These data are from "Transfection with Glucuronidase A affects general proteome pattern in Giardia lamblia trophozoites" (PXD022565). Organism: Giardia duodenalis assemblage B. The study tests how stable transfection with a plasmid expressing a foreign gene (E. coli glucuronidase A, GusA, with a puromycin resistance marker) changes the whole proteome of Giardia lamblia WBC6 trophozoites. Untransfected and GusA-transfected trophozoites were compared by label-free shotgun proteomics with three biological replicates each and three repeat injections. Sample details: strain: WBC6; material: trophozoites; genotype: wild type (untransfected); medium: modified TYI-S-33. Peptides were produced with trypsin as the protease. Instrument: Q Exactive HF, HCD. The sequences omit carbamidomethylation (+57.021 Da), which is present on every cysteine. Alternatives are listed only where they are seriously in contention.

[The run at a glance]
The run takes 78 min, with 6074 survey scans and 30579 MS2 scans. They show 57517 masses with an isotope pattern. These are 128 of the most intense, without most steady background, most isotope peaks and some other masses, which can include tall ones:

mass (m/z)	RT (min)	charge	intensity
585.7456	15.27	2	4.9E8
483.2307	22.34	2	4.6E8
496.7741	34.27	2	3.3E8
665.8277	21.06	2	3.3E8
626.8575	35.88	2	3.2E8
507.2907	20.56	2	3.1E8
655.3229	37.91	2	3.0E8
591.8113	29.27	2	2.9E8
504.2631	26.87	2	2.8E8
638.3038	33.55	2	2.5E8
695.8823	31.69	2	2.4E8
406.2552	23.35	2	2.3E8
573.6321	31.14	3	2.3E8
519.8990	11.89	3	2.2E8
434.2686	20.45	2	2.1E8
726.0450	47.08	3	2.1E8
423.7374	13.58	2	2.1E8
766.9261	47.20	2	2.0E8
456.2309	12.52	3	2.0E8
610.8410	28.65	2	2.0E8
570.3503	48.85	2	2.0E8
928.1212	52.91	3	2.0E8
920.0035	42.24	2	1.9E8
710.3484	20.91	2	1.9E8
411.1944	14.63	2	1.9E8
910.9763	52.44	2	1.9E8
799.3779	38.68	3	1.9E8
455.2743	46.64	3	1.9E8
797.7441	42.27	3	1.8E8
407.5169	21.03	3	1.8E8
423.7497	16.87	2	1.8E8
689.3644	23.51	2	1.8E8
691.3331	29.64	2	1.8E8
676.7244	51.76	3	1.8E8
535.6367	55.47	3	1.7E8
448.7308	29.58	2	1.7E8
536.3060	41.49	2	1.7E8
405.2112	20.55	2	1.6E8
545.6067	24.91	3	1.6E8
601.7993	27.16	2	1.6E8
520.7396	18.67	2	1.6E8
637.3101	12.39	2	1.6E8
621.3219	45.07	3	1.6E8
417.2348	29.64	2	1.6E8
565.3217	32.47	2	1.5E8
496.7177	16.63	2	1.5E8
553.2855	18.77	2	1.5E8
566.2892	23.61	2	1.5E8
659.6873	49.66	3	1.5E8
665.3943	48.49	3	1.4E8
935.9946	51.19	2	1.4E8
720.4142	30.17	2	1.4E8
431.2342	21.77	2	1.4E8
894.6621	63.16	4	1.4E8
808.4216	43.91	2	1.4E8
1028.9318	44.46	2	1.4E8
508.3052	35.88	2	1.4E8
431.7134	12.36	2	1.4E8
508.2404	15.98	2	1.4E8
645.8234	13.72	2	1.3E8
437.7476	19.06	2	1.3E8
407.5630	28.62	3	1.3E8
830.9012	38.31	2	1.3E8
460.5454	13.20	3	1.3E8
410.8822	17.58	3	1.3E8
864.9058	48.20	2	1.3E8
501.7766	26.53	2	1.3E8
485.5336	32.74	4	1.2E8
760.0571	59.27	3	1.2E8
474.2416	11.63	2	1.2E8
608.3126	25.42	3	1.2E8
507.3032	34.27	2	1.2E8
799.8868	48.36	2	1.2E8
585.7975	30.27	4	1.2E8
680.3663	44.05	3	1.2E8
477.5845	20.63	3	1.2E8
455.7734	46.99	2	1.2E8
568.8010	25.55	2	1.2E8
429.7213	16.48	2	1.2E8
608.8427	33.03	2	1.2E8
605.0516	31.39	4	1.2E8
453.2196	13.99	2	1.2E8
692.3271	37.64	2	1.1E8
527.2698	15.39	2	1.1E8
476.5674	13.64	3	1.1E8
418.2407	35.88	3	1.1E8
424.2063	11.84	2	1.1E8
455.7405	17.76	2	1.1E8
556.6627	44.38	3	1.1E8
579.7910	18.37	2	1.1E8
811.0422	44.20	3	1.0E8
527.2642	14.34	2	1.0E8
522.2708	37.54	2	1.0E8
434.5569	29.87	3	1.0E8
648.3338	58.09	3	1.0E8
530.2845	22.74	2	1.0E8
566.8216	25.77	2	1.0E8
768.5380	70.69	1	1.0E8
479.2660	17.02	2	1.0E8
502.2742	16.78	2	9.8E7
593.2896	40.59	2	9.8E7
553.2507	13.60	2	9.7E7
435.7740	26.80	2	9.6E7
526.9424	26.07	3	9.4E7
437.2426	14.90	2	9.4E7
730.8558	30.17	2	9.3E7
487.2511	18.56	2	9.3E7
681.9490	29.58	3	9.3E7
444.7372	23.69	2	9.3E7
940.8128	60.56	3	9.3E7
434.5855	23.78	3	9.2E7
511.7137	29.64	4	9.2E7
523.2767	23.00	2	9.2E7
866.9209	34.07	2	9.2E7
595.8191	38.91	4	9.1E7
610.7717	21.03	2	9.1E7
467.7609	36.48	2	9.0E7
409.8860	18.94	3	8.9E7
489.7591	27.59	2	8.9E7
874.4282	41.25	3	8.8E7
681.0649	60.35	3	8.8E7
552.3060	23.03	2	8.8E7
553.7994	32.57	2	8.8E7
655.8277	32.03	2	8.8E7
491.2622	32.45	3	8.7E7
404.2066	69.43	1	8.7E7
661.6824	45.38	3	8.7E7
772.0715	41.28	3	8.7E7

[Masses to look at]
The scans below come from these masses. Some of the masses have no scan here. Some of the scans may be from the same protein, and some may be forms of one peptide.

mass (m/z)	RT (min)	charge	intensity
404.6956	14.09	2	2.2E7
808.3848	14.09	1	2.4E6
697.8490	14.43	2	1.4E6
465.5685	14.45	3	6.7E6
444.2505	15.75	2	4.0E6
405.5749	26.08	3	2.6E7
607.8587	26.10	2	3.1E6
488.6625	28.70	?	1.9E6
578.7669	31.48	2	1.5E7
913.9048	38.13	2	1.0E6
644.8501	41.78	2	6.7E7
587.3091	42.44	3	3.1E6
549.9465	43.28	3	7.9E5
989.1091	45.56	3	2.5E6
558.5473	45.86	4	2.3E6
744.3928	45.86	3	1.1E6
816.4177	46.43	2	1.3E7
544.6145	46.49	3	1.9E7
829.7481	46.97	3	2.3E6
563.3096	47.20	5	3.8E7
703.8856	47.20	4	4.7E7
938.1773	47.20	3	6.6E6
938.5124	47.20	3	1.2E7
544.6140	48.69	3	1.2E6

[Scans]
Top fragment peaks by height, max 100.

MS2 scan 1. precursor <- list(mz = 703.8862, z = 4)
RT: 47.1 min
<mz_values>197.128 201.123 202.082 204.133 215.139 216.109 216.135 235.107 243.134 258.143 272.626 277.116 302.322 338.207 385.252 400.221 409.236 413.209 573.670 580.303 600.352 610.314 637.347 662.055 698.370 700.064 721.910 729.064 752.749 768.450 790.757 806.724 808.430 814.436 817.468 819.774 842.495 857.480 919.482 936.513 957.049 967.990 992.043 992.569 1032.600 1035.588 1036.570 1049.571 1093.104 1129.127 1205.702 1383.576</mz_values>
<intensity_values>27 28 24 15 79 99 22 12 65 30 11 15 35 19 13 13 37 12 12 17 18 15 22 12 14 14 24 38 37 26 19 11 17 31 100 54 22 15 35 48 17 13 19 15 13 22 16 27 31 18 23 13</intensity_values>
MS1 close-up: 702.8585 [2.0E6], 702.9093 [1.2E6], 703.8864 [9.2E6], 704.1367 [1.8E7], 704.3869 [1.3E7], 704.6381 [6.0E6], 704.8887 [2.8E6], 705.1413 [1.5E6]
Best candidate: ELISNASDALDKLHFTSLTRPSVLGK
Confidence: 90%
Interpreted peaks: 204.133 (y2); 215.139 (a2); 243.134 (b2); 338.207 (b3-H2O); 600.352 (y16^3); 610.314 (b6-H2O); 700.064 (y19^3); 721.910 (y13^2); 729.064 (y20^3); 752.749 (y21^3); 790.757 (y22^3); 819.774 (y23^3); 842.495 (y15^2); 857.480 (y24^3); 1049.571 (y19^2); 1093.104 (y20^2)

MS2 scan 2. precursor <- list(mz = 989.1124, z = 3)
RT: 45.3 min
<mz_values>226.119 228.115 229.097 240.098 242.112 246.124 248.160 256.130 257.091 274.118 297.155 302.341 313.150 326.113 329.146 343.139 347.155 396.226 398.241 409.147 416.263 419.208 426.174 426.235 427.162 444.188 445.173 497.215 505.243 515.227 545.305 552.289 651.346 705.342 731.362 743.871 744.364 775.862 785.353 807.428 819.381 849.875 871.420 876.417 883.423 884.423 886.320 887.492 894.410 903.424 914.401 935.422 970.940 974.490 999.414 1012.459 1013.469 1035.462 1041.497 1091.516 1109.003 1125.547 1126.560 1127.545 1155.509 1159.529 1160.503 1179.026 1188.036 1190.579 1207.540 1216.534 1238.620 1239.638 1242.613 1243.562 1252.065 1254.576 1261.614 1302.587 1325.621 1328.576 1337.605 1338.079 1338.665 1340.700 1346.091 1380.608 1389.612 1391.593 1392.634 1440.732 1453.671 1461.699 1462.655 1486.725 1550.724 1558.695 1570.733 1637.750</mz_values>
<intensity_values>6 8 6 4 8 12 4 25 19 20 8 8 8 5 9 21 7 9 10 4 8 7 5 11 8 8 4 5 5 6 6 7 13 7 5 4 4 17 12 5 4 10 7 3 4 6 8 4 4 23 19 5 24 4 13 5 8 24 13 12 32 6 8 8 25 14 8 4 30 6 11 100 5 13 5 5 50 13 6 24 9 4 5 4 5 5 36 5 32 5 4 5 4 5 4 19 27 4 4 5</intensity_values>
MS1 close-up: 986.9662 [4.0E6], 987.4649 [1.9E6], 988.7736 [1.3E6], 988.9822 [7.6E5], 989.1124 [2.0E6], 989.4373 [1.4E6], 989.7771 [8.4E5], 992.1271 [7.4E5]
Best candidate: WSSTAGGTFEIEECPRDYFGEELQR at M+1
Confidence: 99%
Interpreted peaks: 246.124 (a2); 274.118 (b2); 343.139 (b3-H2O); 347.155 (internal-SSTA); 416.263 (y3); 444.188 (b4-H2O); 515.227 (b5-H2O); 545.305 (y4); 705.342 (y11^2); 731.362 (y6); 785.353 (y12^2); 849.875 (y13^2); 914.401 (y14^2); 970.940 (y15^2); 1035.462 (y16^2); 1041.497 (y8); 1109.003 (y17^2); 1159.529 (y18^2); 1179.026 (y19-H2O^2); 1188.036 (y19^2); 1207.540 (y20-H2O^2); 1216.534 (y20^2); 1243.562 (y21-NH3^2); 1252.065 (y21^2); 1302.587 (y22^2); 1337.605 (y23-NH3^2); 1346.091 (y23^2); 1380.608 (y24-H2O^2); 1389.612 (y24^2); 1392.634 (y11-NH3)

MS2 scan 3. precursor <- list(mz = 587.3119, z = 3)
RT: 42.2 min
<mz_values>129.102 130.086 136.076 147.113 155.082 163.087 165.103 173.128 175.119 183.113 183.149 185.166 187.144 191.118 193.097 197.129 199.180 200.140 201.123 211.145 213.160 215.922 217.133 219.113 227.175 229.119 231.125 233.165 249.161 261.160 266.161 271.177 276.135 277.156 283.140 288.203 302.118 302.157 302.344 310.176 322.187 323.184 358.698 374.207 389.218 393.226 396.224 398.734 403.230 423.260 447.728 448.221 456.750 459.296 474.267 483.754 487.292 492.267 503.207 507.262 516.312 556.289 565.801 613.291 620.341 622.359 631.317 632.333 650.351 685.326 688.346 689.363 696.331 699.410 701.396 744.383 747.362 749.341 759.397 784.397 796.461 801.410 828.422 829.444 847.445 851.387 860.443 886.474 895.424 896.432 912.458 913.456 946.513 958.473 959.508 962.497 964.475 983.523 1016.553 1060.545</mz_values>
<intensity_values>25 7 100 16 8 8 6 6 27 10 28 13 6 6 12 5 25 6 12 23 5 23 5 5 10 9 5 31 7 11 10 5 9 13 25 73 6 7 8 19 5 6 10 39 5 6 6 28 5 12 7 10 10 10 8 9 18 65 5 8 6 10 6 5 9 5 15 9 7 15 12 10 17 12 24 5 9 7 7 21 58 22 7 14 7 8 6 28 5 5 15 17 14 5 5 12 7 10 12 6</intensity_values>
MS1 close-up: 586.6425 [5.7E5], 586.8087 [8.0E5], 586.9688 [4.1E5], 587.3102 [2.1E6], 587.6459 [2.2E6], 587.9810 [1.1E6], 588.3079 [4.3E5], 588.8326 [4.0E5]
Best candidate: KHSMFIGYPIYLYK
Confidence: 99%
Interpreted peaks: 129.102 (y1-H2O); 130.086 (y1-NH3); 136.076 (imm Y); 147.113 (y1); 266.161 (b2); 310.176 (y2); 374.207 (internal-YPI); 398.734 (y6^2); 423.260 (y3); 487.292 (internal-PIYL); 503.207 (internal-HSMF); 613.291 (b5-H2O); 650.351 (internal-PIYLY); 699.410 (y5); 744.383 (b6); 796.461 (y6); 801.410 (b7); 964.475 (b8); 1016.553 (y8)

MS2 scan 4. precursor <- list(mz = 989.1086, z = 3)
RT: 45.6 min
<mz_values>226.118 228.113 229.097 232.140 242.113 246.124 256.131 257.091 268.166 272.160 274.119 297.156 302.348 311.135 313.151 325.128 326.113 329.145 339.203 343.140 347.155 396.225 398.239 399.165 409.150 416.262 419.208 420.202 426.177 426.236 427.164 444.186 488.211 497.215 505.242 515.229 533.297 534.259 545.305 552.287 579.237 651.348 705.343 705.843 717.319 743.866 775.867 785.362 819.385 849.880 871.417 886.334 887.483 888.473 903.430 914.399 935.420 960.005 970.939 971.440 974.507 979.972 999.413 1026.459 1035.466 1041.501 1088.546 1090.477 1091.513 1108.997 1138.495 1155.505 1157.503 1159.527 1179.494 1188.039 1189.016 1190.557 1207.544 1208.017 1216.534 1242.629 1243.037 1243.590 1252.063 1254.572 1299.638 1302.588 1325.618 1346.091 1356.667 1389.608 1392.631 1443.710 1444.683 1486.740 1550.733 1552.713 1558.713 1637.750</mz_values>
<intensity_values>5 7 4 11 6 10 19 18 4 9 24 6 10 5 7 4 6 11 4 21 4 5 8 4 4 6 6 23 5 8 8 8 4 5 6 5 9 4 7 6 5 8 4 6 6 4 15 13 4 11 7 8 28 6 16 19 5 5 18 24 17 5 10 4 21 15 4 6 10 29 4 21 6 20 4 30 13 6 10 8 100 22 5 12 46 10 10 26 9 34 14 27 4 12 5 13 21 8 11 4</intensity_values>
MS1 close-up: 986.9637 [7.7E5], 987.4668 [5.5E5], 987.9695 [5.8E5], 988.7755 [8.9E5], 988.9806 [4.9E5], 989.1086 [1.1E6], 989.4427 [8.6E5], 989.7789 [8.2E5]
Best candidate: WSSTAGGTFEIEECPRDYFGEELQR at M+1
Confidence: 99%
Interpreted peaks: 246.124 (a2); 274.119 (b2); 343.140 (b3-H2O); 347.155 (internal-SSTA); 416.262 (y3); 444.186 (b4-H2O); 515.229 (b5-H2O); 545.305 (y4); 705.343 (y11^2); 705.843 (y11^2 M+1); 785.362 (y12^2); 849.880 (y13^2); 914.399 (y14^2); 970.939 (y15^2); 971.440 (y15^2 M+1); 1026.459 (y16-H2O^2); 1035.466 (y16^2); 1041.501 (y8); 1108.997 (y17^2); 1159.527 (y18^2); 1188.039 (y19^2); 1207.544 (y20-H2O^2); 1208.017 (y20-NH3^2); 1216.534 (y20^2); 1252.063 (y21^2); 1302.588 (y22^2); 1346.091 (y23^2); 1389.608 (y24^2)

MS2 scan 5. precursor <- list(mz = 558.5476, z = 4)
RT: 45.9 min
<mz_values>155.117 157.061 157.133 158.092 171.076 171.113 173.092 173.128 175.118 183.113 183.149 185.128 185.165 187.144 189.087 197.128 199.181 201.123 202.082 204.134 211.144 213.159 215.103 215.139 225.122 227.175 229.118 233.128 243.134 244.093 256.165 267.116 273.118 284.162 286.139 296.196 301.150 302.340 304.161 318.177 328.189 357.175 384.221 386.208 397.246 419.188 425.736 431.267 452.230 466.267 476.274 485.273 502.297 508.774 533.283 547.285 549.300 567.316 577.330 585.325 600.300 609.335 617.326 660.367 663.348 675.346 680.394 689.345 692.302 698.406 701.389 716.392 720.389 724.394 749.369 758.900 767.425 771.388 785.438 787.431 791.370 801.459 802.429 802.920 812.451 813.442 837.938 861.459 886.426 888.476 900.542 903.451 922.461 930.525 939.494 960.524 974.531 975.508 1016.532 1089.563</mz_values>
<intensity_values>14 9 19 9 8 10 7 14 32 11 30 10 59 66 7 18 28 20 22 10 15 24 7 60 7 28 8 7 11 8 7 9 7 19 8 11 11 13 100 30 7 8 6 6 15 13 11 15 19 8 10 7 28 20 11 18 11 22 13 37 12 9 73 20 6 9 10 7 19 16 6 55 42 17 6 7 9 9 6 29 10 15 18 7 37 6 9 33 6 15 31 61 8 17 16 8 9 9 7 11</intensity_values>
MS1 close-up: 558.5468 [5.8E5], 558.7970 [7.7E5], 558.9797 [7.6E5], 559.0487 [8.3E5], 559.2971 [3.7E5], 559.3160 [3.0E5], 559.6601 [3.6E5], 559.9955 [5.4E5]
Relative to scan 1, this peptide measures about 581.35 Da lighter. The peaks in common include scan 1's b2. Shifted by that mass, divided by the ion's charge: that scan's y19^2 to 758.900 (y13^2 here), y20^2 to 802.429 (y14^2 here).
Best candidate: ELISNASDALDKLHFTSLTR
Confidence: 90%
Interpreted peaks: 158.092 (y1-NH3); 175.118 (y1); 215.139 (a2); 225.122 (b2-H2O); 243.134 (b2); 476.274 (y4); 577.330 (y5); 609.335 (y10^2); 701.389 (y12^2); 724.394 (y6); 758.900 (y13^2); 802.429 (y14^2); 837.938 (y15^2); 861.459 (y7); 974.531 (y8)

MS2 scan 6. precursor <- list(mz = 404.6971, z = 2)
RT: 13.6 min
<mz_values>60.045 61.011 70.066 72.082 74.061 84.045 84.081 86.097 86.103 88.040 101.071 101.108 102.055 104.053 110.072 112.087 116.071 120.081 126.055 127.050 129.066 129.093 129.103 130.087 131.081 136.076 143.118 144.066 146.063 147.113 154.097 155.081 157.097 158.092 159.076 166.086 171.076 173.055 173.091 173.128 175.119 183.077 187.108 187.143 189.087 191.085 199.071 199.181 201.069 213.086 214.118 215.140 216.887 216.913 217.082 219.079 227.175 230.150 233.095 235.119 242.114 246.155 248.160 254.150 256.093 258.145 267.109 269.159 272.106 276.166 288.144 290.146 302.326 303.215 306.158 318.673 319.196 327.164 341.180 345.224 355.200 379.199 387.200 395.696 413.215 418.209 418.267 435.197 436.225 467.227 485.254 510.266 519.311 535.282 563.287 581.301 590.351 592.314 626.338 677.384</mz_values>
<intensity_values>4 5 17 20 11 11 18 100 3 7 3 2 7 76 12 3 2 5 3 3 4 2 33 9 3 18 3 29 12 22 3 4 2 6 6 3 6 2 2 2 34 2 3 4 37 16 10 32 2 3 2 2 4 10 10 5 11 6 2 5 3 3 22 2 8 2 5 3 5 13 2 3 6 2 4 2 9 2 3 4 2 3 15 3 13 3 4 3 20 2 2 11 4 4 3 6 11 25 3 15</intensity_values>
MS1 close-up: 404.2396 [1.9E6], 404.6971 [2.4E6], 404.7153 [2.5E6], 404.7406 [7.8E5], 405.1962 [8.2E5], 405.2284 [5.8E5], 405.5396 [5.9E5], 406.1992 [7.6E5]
Best candidate: DTGVGMTK
Confidence: 99%
Interpreted peaks: 72.082 (imm V); 74.061 (imm T); 84.081 (imm K-NH3); 88.040 (a1); 101.108 (imm K); 104.053 (imm M); 129.103 (y1-H2O); 130.087 (y1-NH3); 147.113 (y1); 189.087 (a2); 199.071 (b2-H2O); 214.118 (internal-GVG); 217.082 (b2); 230.150 (y2-H2O); 248.160 (y2); 256.093 (b3-H2O); 258.145 (internal-TGV); 288.144 (y6-NH3^2); 379.199 (y3); 395.696 (p-H2O^2); 418.209 (y4-H2O); 436.225 (y4); 535.282 (y5); 592.314 (y6)
Probable co-eluting peptide: MSATVATK (2+, m/z 404.72): 219.079 (b2); 319.196 (y3); 418.267 (y4); 519.311 (y5); 590.351 (y6); 677.384 (y7)

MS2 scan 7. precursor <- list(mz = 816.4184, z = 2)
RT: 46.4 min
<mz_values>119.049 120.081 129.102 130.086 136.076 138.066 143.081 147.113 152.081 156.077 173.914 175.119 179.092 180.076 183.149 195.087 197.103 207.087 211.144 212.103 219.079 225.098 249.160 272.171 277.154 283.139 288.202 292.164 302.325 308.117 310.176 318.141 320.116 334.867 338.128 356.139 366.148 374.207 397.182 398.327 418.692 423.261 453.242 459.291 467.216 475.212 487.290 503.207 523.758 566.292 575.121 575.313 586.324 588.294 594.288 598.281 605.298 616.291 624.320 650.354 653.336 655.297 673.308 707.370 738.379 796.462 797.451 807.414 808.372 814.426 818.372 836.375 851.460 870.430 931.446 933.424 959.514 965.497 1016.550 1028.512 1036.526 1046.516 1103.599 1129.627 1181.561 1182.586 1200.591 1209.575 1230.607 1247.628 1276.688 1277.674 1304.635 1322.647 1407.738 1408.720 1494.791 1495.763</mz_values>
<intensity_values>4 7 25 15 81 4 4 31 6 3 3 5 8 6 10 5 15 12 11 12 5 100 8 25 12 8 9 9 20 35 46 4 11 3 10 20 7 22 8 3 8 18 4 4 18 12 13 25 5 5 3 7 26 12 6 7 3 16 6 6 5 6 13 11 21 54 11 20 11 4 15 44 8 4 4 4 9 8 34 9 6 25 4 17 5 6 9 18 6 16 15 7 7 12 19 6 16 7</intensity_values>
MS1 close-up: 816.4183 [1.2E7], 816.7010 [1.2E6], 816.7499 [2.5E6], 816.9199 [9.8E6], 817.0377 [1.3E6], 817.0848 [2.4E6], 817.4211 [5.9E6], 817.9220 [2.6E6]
Against scan 3, this peptide measures about 128.09 Da lighter. Recurring here: that scan's y1, y2, y3, y6 and y8. Moved by the same mass: that scan's b6 to 616.291 (b5 here), b7 to 673.308 (b6 here), b8 to 836.375 (b7 here).
Best candidate: HSMFIGYPIYLYK
Confidence: 99%
Interpreted peaks: 120.081 (imm F); 129.102 (y1-H2O); 130.086 (y1-NH3); 136.076 (imm Y); 147.113 (y1); 183.149 (internal-PI-CO); 197.103 (a2); 207.087 (b2-H2O); 211.144 (internal-PI); 219.079 (internal-SM); 225.098 (b2); 249.160 (internal-IY-CO); 277.154 (internal-IY); 292.164 (y2-H2O); 310.176 (y2); 338.128 (b3-H2O); 356.139 (b3); 366.148 (internal-SMF); 374.207 (internal-YPI); 418.692 (b7^2); 423.261 (y3); 467.216 (b8^2); 475.212 (a4); 487.290 (internal-PIYL); 503.207 (b4); 523.758 (b9^2); 586.324 (y4); 588.294 (a5); 598.281 (b5-H2O); 605.298 (b10^2); 616.291 (b5); 650.354 (internal-PIYLY); 655.297 (b6-H2O); 673.308 (b6); 796.462 (y6); 807.414 (p-H2O^2); 818.372 (b7-H2O); 836.375 (b7); 933.424 (b8); 959.514 (y7); 1016.550 (y8); 1028.512 (b9-H2O); 1046.516 (b9); 1129.627 (y9); 1209.575 (b10); 1276.688 (y10); 1304.635 (b11-H2O); 1322.647 (b11); 1407.738 (y11)

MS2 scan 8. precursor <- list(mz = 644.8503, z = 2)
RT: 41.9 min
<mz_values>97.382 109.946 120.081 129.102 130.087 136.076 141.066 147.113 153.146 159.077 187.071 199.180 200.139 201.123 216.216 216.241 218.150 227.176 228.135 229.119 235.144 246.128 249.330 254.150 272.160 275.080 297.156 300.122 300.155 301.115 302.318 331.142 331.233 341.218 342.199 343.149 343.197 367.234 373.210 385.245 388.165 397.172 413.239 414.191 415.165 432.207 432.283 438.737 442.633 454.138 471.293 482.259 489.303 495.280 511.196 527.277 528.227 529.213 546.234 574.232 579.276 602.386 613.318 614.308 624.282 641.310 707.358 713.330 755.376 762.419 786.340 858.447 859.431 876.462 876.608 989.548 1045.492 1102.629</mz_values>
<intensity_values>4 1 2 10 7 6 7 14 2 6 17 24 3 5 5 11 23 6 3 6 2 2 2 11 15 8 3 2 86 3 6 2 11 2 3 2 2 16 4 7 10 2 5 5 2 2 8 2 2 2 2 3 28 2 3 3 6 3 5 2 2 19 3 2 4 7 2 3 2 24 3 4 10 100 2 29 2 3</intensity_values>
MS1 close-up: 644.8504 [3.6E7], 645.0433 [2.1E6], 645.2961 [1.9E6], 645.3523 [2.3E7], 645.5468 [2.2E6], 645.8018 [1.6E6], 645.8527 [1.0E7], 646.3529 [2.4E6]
Best candidate: ADLINCLGTIAK
Confidence: 99%
Interpreted peaks: 129.102 (y1-H2O); 130.087 (y1-NH3); 147.113 (y1); 159.077 (a2); 187.071 (b2); 199.180 (internal-LI-CO); 200.139 (y2-H2O); 201.123 (y2-NH3); 218.150 (y2); 227.176 (internal-LI); 228.135 (internal-IN); 229.119 (internal-DL); 272.160 (a3); 275.080 (internal-NC); 300.155 (b3); 331.142 (internal-CLG); 331.233 (y3); 341.218 (internal-LIN); 342.199 (internal-DLI); 343.197 (internal-GTIA); 385.245 (a4); 388.165 (internal-INC); 413.239 (b4); 432.283 (y4); 438.737 (y8^2); 471.293 (y5-H2O); 489.303 (y5); 495.280 (y9^2); 527.277 (b5); 602.386 (y6); 762.419 (y7); 858.447 (y8-H2O); 859.431 (y8-NH3); 876.462 (y8); 989.548 (y9); 1102.629 (y10)

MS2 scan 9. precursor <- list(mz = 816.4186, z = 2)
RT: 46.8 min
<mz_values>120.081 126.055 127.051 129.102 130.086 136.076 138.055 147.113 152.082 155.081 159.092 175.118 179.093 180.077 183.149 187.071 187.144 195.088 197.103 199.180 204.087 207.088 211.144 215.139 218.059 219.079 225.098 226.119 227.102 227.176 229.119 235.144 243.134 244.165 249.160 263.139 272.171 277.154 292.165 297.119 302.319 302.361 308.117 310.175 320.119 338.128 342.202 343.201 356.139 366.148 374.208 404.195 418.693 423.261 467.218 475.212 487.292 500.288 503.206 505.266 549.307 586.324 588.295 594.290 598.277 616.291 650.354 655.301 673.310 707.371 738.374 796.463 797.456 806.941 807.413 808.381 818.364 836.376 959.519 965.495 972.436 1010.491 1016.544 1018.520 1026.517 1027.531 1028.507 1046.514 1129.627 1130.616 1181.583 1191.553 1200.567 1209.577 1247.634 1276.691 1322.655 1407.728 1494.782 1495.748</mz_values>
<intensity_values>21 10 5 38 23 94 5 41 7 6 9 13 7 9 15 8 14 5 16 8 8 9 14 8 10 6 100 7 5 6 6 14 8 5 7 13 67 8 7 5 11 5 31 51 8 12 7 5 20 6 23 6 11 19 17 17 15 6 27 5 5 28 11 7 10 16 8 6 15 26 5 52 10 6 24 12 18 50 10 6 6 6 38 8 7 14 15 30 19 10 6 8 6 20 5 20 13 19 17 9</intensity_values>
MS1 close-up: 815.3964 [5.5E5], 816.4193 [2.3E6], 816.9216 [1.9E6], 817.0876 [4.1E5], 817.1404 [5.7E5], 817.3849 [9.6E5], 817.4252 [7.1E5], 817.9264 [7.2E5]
The same precursor as scan 7 and at about the same time. Shared peaks include that scan's y3, y4, y6, y7, y8, y9, y10 and y11.
Best candidate: HSMFIGYPIYLYK
Confidence: 99%
Interpreted peaks: 120.081 (imm F); 129.102 (y1-H2O); 130.086 (y1-NH3); 136.076 (imm Y); 147.113 (y1); 183.149 (internal-PI-CO); 197.103 (a2); 207.088 (b2-H2O); 211.144 (internal-PI); 219.079 (internal-SM); 225.098 (b2); 249.160 (internal-IY-CO); 277.154 (internal-IY); 292.165 (y2-H2O); 310.175 (y2); 338.128 (b3-H2O); 356.139 (b3); 366.148 (internal-SMF); 374.208 (internal-YPI); 418.693 (b7^2); 423.261 (y3); 467.218 (b8^2); 475.212 (a4); 487.292 (internal-PIYL); 503.206 (b4); 586.324 (y4); 588.295 (a5); 598.277 (b5-H2O); 616.291 (b5); 650.354 (internal-PIYLY); 655.301 (b6-H2O); 673.310 (b6); 796.463 (y6); 807.413 (p-H2O^2); 808.381 (a7); 818.364 (b7-H2O); 836.376 (b7); 959.519 (y7); 1016.544 (y8); 1018.520 (a9); 1028.507 (b9-H2O); 1046.514 (b9); 1129.627 (y9); 1181.583 (a10); 1191.553 (b10-H2O); 1209.577 (b10); 1276.691 (y10); 1322.655 (b11); 1407.728 (y11); 1494.782 (y12)

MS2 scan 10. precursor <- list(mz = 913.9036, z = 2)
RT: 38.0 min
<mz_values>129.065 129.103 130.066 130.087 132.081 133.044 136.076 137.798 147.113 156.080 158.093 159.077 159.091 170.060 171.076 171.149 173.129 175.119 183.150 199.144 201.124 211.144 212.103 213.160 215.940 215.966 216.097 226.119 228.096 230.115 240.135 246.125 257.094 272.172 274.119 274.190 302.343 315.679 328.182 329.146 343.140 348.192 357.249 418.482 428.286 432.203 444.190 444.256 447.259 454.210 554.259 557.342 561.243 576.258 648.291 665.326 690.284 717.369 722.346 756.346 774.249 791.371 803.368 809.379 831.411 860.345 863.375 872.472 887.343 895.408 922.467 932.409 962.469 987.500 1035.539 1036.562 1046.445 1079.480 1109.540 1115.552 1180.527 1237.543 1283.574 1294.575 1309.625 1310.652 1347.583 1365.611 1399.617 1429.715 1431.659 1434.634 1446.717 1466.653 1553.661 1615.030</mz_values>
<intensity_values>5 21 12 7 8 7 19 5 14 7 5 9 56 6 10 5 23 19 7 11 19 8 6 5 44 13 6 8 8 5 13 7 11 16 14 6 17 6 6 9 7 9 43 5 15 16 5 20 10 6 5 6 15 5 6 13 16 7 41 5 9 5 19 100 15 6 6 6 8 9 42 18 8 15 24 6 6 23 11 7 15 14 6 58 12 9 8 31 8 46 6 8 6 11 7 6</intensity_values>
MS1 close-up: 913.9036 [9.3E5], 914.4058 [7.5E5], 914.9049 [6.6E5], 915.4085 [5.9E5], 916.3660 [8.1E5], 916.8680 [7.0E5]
Best candidate: WSSTAGGTFEIEECPR
Confidence: 99%
Interpreted peaks: 133.044 (imm C(cam)); 158.093 (y1-NH3); 159.091 (imm W); 175.119 (y1); 212.103 (internal-TAG-H2O); 216.097 (internal-GGT); 230.115 (internal-TAG); 246.125 (a2); 272.172 (y2); 274.119 (b2); 343.140 (b3-H2O); 432.203 (y3); 444.190 (b4-H2O); 561.243 (y4); 690.284 (y5); 803.368 (y6); 895.408 (b9); 932.409 (y7); 1079.480 (y8); 1180.527 (y9); 1237.543 (y10); 1294.575 (y11); 1347.583 (y12-H2O); 1365.611 (y12); 1466.653 (y13); 1553.661 (y14)

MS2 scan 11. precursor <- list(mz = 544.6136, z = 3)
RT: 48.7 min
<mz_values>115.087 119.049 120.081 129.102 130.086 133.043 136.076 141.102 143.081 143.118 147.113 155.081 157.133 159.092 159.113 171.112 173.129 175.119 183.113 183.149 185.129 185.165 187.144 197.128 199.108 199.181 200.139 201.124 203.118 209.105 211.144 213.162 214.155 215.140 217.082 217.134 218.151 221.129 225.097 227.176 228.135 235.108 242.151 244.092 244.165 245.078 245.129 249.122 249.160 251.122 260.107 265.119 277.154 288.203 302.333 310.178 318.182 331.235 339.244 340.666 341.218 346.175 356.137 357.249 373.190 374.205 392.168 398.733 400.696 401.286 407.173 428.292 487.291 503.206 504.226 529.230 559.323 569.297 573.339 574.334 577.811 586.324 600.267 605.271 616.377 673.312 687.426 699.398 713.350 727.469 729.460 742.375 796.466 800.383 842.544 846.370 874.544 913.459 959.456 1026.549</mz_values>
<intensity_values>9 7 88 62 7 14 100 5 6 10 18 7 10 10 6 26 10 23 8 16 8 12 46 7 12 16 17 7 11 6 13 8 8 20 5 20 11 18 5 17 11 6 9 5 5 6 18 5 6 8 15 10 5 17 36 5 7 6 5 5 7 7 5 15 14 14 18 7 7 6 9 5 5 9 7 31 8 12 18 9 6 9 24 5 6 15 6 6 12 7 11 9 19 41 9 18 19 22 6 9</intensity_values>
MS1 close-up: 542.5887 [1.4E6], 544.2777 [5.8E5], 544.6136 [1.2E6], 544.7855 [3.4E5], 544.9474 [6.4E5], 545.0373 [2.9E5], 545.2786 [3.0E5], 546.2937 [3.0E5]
The same neutral mass as scan 7, at another charge, but 2 min later. The peaks in common include that scan's b2, b3, b4, b6, y1, y2, y4 and y6.
Best candidate: HSMFIGYPIYLYK
Confidence: 98%
Interpreted peaks: 120.081 (imm F); 129.102 (y1-H2O); 130.086 (y1-NH3); 136.076 (imm Y); 147.113 (y1); 225.097 (b2); 310.178 (y2); 318.182 (internal-FIG); 356.137 (b3); 374.205 (internal-YPI); 398.733 (y6^2); 487.291 (internal-PIYL); 503.206 (b4); 569.297 (y4-NH3); 586.324 (y4); 673.312 (b6); 796.466 (y6)

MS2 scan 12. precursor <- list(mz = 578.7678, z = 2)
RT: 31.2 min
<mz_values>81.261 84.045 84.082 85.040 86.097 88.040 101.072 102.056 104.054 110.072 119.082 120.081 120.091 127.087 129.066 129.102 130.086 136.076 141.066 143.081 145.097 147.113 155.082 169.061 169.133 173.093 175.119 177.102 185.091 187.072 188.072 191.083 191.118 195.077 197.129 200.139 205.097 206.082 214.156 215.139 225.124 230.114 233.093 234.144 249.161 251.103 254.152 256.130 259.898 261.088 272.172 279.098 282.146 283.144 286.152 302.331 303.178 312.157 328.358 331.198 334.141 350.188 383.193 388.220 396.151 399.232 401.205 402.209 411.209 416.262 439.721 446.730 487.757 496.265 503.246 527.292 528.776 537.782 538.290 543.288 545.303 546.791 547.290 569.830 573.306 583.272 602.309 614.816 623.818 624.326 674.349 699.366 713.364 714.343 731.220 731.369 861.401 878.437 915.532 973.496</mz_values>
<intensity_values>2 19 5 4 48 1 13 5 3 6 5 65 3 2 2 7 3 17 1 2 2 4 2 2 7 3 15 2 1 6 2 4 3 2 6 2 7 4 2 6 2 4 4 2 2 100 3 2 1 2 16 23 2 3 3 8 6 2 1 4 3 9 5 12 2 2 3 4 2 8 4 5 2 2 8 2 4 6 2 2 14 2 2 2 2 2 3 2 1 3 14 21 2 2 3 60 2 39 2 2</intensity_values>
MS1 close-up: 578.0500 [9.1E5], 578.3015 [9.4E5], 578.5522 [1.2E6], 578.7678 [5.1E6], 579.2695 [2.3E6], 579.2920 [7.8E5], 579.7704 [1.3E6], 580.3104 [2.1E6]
Best candidate: DYFGEELQR
Confidence: 99%
Interpreted peaks: 84.045 (imm E-H2O); 86.097 (imm L/I); 88.040 (a1); 101.072 (imm Q); 102.056 (imm E); 120.081 (imm F); 136.076 (imm Y); 169.061 (internal-GE-H2O); 175.119 (y1); 177.102 (internal-FG-CO); 187.072 (internal-GE); 205.097 (internal-FG); 251.103 (a2); 261.088 (b2-H2O); 279.098 (b2); 286.152 (y2-NH3); 303.178 (y2); 334.141 (internal-FGE); 399.232 (y3-NH3); 416.262 (y3); 439.721 (y7^2); 527.292 (y4-H2O); 545.303 (y4); 674.349 (y5); 713.364 (y6-H2O); 714.343 (y6-NH3); 731.369 (y6); 878.437 (y7)

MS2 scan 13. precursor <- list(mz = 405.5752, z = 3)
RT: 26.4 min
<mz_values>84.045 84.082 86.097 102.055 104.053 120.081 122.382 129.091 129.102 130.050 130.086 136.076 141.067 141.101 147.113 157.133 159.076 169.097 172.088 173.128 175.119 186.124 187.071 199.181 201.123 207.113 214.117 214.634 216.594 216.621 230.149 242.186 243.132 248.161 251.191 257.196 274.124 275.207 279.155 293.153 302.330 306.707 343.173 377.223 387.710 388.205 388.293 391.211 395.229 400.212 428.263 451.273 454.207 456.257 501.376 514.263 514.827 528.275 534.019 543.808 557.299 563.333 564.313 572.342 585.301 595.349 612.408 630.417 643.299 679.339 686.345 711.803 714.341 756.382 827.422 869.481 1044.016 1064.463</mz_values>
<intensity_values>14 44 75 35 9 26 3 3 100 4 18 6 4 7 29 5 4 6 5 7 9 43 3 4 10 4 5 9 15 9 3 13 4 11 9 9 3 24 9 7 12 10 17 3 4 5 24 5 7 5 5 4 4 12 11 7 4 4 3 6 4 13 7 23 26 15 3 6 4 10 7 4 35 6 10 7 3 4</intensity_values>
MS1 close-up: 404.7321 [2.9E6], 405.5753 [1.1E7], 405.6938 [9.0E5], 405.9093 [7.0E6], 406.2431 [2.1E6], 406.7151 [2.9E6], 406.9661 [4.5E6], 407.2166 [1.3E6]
Best candidate: ADRLEELIKK
Confidence: 99%
Interpreted peaks: 84.045 (imm E-H2O); 84.082 (imm K-NH3); 86.097 (imm L/I); 102.055 (imm E); 129.102 (y1-H2O); 130.086 (y1-NH3); 147.113 (y1); 159.076 (a2); 172.088 (b3^2); 187.071 (b2); 251.191 (y4^2); 257.196 (y2-H2O); 275.207 (y2); 293.153 (b5^2); 306.707 (y5-H2O^2); 343.173 (b3); 388.293 (y3); 428.263 (y7-NH3^2); 456.257 (b4); 501.376 (y4); 514.263 (internal-DRLE); 514.827 (y8^2); 528.275 (internal-RLEE); 563.333 (y9-H2O^2); 572.342 (y9^2); 585.301 (b5); 612.408 (y5-H2O); 630.417 (y5); 686.345 (a6); 714.341 (b6); 827.422 (b7)

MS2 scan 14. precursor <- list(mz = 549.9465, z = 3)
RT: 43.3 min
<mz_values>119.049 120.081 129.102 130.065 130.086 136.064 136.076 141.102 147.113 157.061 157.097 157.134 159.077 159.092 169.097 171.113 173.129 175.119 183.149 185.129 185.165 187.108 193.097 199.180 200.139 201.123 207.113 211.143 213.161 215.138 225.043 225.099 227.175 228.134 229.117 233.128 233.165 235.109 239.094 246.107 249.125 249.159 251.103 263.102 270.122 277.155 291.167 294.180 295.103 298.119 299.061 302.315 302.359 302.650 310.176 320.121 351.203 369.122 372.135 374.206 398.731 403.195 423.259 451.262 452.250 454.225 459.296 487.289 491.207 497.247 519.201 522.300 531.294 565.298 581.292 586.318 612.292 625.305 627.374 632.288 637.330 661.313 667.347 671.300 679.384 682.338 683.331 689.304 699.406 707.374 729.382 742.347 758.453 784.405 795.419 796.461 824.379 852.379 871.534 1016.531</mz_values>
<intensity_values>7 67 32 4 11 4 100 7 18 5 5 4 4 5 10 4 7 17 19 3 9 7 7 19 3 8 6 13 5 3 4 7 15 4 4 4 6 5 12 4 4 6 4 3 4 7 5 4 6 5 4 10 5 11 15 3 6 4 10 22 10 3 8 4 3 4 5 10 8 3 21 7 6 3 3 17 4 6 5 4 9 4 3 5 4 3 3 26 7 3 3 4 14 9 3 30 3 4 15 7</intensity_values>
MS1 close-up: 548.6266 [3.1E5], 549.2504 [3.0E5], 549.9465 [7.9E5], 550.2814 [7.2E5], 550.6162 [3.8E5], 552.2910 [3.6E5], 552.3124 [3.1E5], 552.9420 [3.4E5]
Relative to scan 9, this peptide measures about 16.00 Da heavier. Shared peaks include that scan's b2, y1, y2, y3, y4, y6 and y8. Moved by the same mass: that scan's b3 to 372.135, b4 to 519.201, b5 to 632.288, b6 to 689.304, b7 to 852.379.
Best candidate: HSM(+15.99)FIGYPIYLYK
Confidence: 99%
Interpreted peaks: 120.081 (imm F); 129.102 (y1-H2O); 130.086 (y1-NH3); 136.076 (imm Y); 147.113 (y1); 171.113 (internal-IG); 183.149 (internal-PI-CO); 211.143 (internal-PI); 225.099 (b2); 249.159 (internal-IY-CO); 251.103 (b4-H2O^2); 277.155 (internal-IY); 310.176 (y2); 372.135 (b3); 374.206 (internal-YPI); 398.731 (y6^2); 423.259 (y3); 487.289 (internal-PIYL); 491.207 (a4); 519.201 (b4); 586.318 (y4); 625.305 (b6-CH4SO); 632.288 (b5); 661.313 (a6); 671.300 (b6-H2O); 689.304 (b6); 699.406 (y5); 742.347 (b12-H2O^2); 796.461 (y6); 824.379 (a7); 852.379 (b7); 1016.531 (y8)

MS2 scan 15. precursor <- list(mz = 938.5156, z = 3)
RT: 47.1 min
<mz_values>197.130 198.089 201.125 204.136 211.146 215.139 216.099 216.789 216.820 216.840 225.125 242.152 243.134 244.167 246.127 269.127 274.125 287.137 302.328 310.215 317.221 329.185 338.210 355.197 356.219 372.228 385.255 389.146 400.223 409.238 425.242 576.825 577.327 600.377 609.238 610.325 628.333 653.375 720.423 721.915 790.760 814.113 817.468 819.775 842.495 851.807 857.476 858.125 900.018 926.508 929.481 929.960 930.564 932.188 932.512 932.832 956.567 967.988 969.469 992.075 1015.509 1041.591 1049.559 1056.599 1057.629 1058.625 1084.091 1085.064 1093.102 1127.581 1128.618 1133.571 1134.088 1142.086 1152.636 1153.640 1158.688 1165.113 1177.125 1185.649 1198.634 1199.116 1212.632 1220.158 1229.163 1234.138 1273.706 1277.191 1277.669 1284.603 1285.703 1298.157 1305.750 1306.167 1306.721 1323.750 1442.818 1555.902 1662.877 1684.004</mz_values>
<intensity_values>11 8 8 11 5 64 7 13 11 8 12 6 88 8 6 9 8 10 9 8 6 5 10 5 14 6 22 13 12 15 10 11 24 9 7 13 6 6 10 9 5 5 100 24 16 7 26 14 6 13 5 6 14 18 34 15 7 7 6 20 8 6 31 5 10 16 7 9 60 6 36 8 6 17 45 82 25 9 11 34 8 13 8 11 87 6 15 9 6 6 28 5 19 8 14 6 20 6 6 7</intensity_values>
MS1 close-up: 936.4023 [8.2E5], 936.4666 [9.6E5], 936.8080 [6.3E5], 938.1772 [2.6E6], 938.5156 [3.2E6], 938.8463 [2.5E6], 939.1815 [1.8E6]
Best candidate: ELISNASDALDKLHFTSLTRPSVLGK at M+1
Confidence: 99%
Interpreted peaks: 201.125 (internal-IS); 204.136 (y2); 215.139 (a2); 225.125 (b2-H2O); 243.134 (b2); 317.221 (y3); 338.210 (b3-H2O); 356.219 (b3); 425.242 (b4-H2O); 600.377 (y6); 610.325 (b6-H2O); 628.333 (b6); 653.375 (y12^2); 721.915 (y13^2); 819.775 (y23^3); 842.495 (y15^2); 857.476 (y24^3); 900.018 (y16^2); 932.188 (p-H2O^3); 932.512 (p-NH3^3); 956.567 (y17^2); 992.075 (y18^2); 1057.629 (y10); 1058.625 (y10 M+1); 1084.091 (y20-H2O^2); 1093.102 (y20^2); 1128.618 (y21^2); 1158.688 (y11); 1177.125 (y22-NH3^2); 1185.649 (y22^2); 1199.116 (b22^2); 1220.158 (y23-H2O^2); 1229.163 (y23^2); 1277.191 (y24-NH3^2); 1285.703 (y24^2); 1305.750 (y12); 1442.818 (y13); 1555.902 (y14); 1684.004 (y15)

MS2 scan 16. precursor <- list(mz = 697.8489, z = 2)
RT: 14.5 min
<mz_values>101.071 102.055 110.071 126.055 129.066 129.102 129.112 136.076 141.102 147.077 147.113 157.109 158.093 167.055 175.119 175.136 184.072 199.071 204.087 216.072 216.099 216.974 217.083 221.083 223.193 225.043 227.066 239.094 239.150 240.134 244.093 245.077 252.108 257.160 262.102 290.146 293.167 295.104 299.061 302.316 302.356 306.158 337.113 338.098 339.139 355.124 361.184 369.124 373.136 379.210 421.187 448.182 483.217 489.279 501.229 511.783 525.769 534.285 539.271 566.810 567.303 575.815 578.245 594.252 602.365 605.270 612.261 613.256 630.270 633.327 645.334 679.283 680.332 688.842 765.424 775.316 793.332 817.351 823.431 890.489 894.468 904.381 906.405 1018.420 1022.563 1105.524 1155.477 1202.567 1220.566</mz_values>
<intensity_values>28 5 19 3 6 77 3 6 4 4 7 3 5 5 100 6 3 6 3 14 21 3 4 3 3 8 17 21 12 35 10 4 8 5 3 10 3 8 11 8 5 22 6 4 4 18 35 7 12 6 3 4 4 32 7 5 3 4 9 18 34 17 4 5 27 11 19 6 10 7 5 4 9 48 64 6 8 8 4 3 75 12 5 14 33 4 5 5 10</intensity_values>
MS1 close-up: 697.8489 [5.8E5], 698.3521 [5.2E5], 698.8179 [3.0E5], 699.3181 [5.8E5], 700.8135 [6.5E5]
Best candidate: EDQKEYLKADR
Confidence: 99%
Interpreted peaks: 101.071 (imm Q); 102.055 (a1); 136.076 (imm Y); 157.109 (y1-H2O); 158.093 (y1-NH3); 175.119 (y1); 216.099 (internal-DQ-CO); 217.083 (a2); 227.066 (b2-H2O); 244.093 (internal-DQ); 245.077 (b2); 257.160 (internal-QK); 290.146 (y2); 293.167 (y5-NH3^2); 355.124 (b3-H2O); 361.184 (y3); 373.136 (b3); 483.217 (b4-H2O); 489.279 (y4); 501.229 (b4); 511.783 (y8^2); 566.810 (y9-H2O^2); 567.303 (y9-NH3^2); 575.815 (y9^2); 602.365 (y5); 612.261 (b5-H2O); 630.270 (b5); 633.327 (y10^2); 688.842 (p-H2O^2); 765.424 (y6); 775.316 (b6-H2O); 793.332 (b6); 894.468 (y7); 1022.563 (y8); 1202.567 (b10-H2O); 1220.566 (b10)

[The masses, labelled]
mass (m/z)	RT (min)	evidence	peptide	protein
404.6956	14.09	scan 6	DTGVGMTK	Heat shock protein HSP 90-alpha (A0A132NNY9)
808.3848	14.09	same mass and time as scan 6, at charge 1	DTGVGMTK	Heat shock protein HSP 90-alpha (A0A132NNY9)
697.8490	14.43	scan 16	EDQKEYLKADR	Heat shock protein HSP 90-alpha (A0A132NNY9)
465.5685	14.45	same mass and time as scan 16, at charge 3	EDQKEYLKADR	Heat shock protein HSP 90-alpha (A0A132NNY9)
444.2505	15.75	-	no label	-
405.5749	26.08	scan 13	ADRLEELIKK	Heat shock protein HSP 90-alpha (A0A132NNY9)
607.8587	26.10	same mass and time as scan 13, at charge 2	ADRLEELIKK	Heat shock protein HSP 90-alpha (A0A132NNY9)
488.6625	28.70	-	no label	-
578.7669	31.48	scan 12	DYFGEELQR	Heat shock protein HSP 90-alpha (A0A132NNY9)
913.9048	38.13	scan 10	WSSTAGGTFEIEECPR	Heat shock protein HSP 90-alpha (A0A132NNY9)
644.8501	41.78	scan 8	ADLINCLGTIAK	Heat shock protein HSP 90-alpha (A0A132NNY9)
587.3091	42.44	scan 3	KHSMFIGYPIYLYK	Heat shock protein HSP 90-alpha (A0A132NNY9)
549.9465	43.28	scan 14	HSM(+15.99)FIGYPIYLYK	Heat shock protein HSP 90-alpha (A0A132NNY9)
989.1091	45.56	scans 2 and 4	WSSTAGGTFEIEECPRDYFGEELQR at M+1	Heat shock protein HSP 90-alpha (A0A132NNY9)
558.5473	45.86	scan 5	ELISNASDALDKLHFTSLTR	Heat shock protein HSP 90-alpha (A0A132NNY9)
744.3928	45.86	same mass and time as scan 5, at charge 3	ELISNASDALDKLHFTSLTR	Heat shock protein HSP 90-alpha (A0A132NNY9)
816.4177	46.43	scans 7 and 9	HSMFIGYPIYLYK	Heat shock protein HSP 90-alpha (A0A132NNY9)
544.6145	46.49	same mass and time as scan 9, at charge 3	HSMFIGYPIYLYK	Heat shock protein HSP 90-alpha (A0A132NNY9)
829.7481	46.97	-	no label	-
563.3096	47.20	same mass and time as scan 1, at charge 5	ELISNASDALDKLHFTSLTRPSVLGK	Heat shock protein HSP 90-alpha (A0A132NNY9)
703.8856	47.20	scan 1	ELISNASDALDKLHFTSLTRPSVLGK	Heat shock protein HSP 90-alpha (A0A132NNY9)
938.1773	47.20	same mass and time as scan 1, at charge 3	ELISNASDALDKLHFTSLTRPSVLGK	Heat shock protein HSP 90-alpha (A0A132NNY9)
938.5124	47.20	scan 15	ELISNASDALDKLHFTSLTRPSVLGK at M+1	Heat shock protein HSP 90-alpha (A0A132NNY9)
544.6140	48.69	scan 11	HSMFIGYPIYLYK	Heat shock protein HSP 90-alpha (A0A132NNY9)

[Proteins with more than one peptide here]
- Scans 1, 2, 3, 4, 5, 6, 7, 8, 9, 10, 11, 12, 13, 14, 15 and 16: 11 peptides of Heat shock protein HSP 90-alpha (QR46_4218, A0A132NNY9). These scans cover residues 33-58, 79-98, 148-172 and 182-212 of its 372 residues.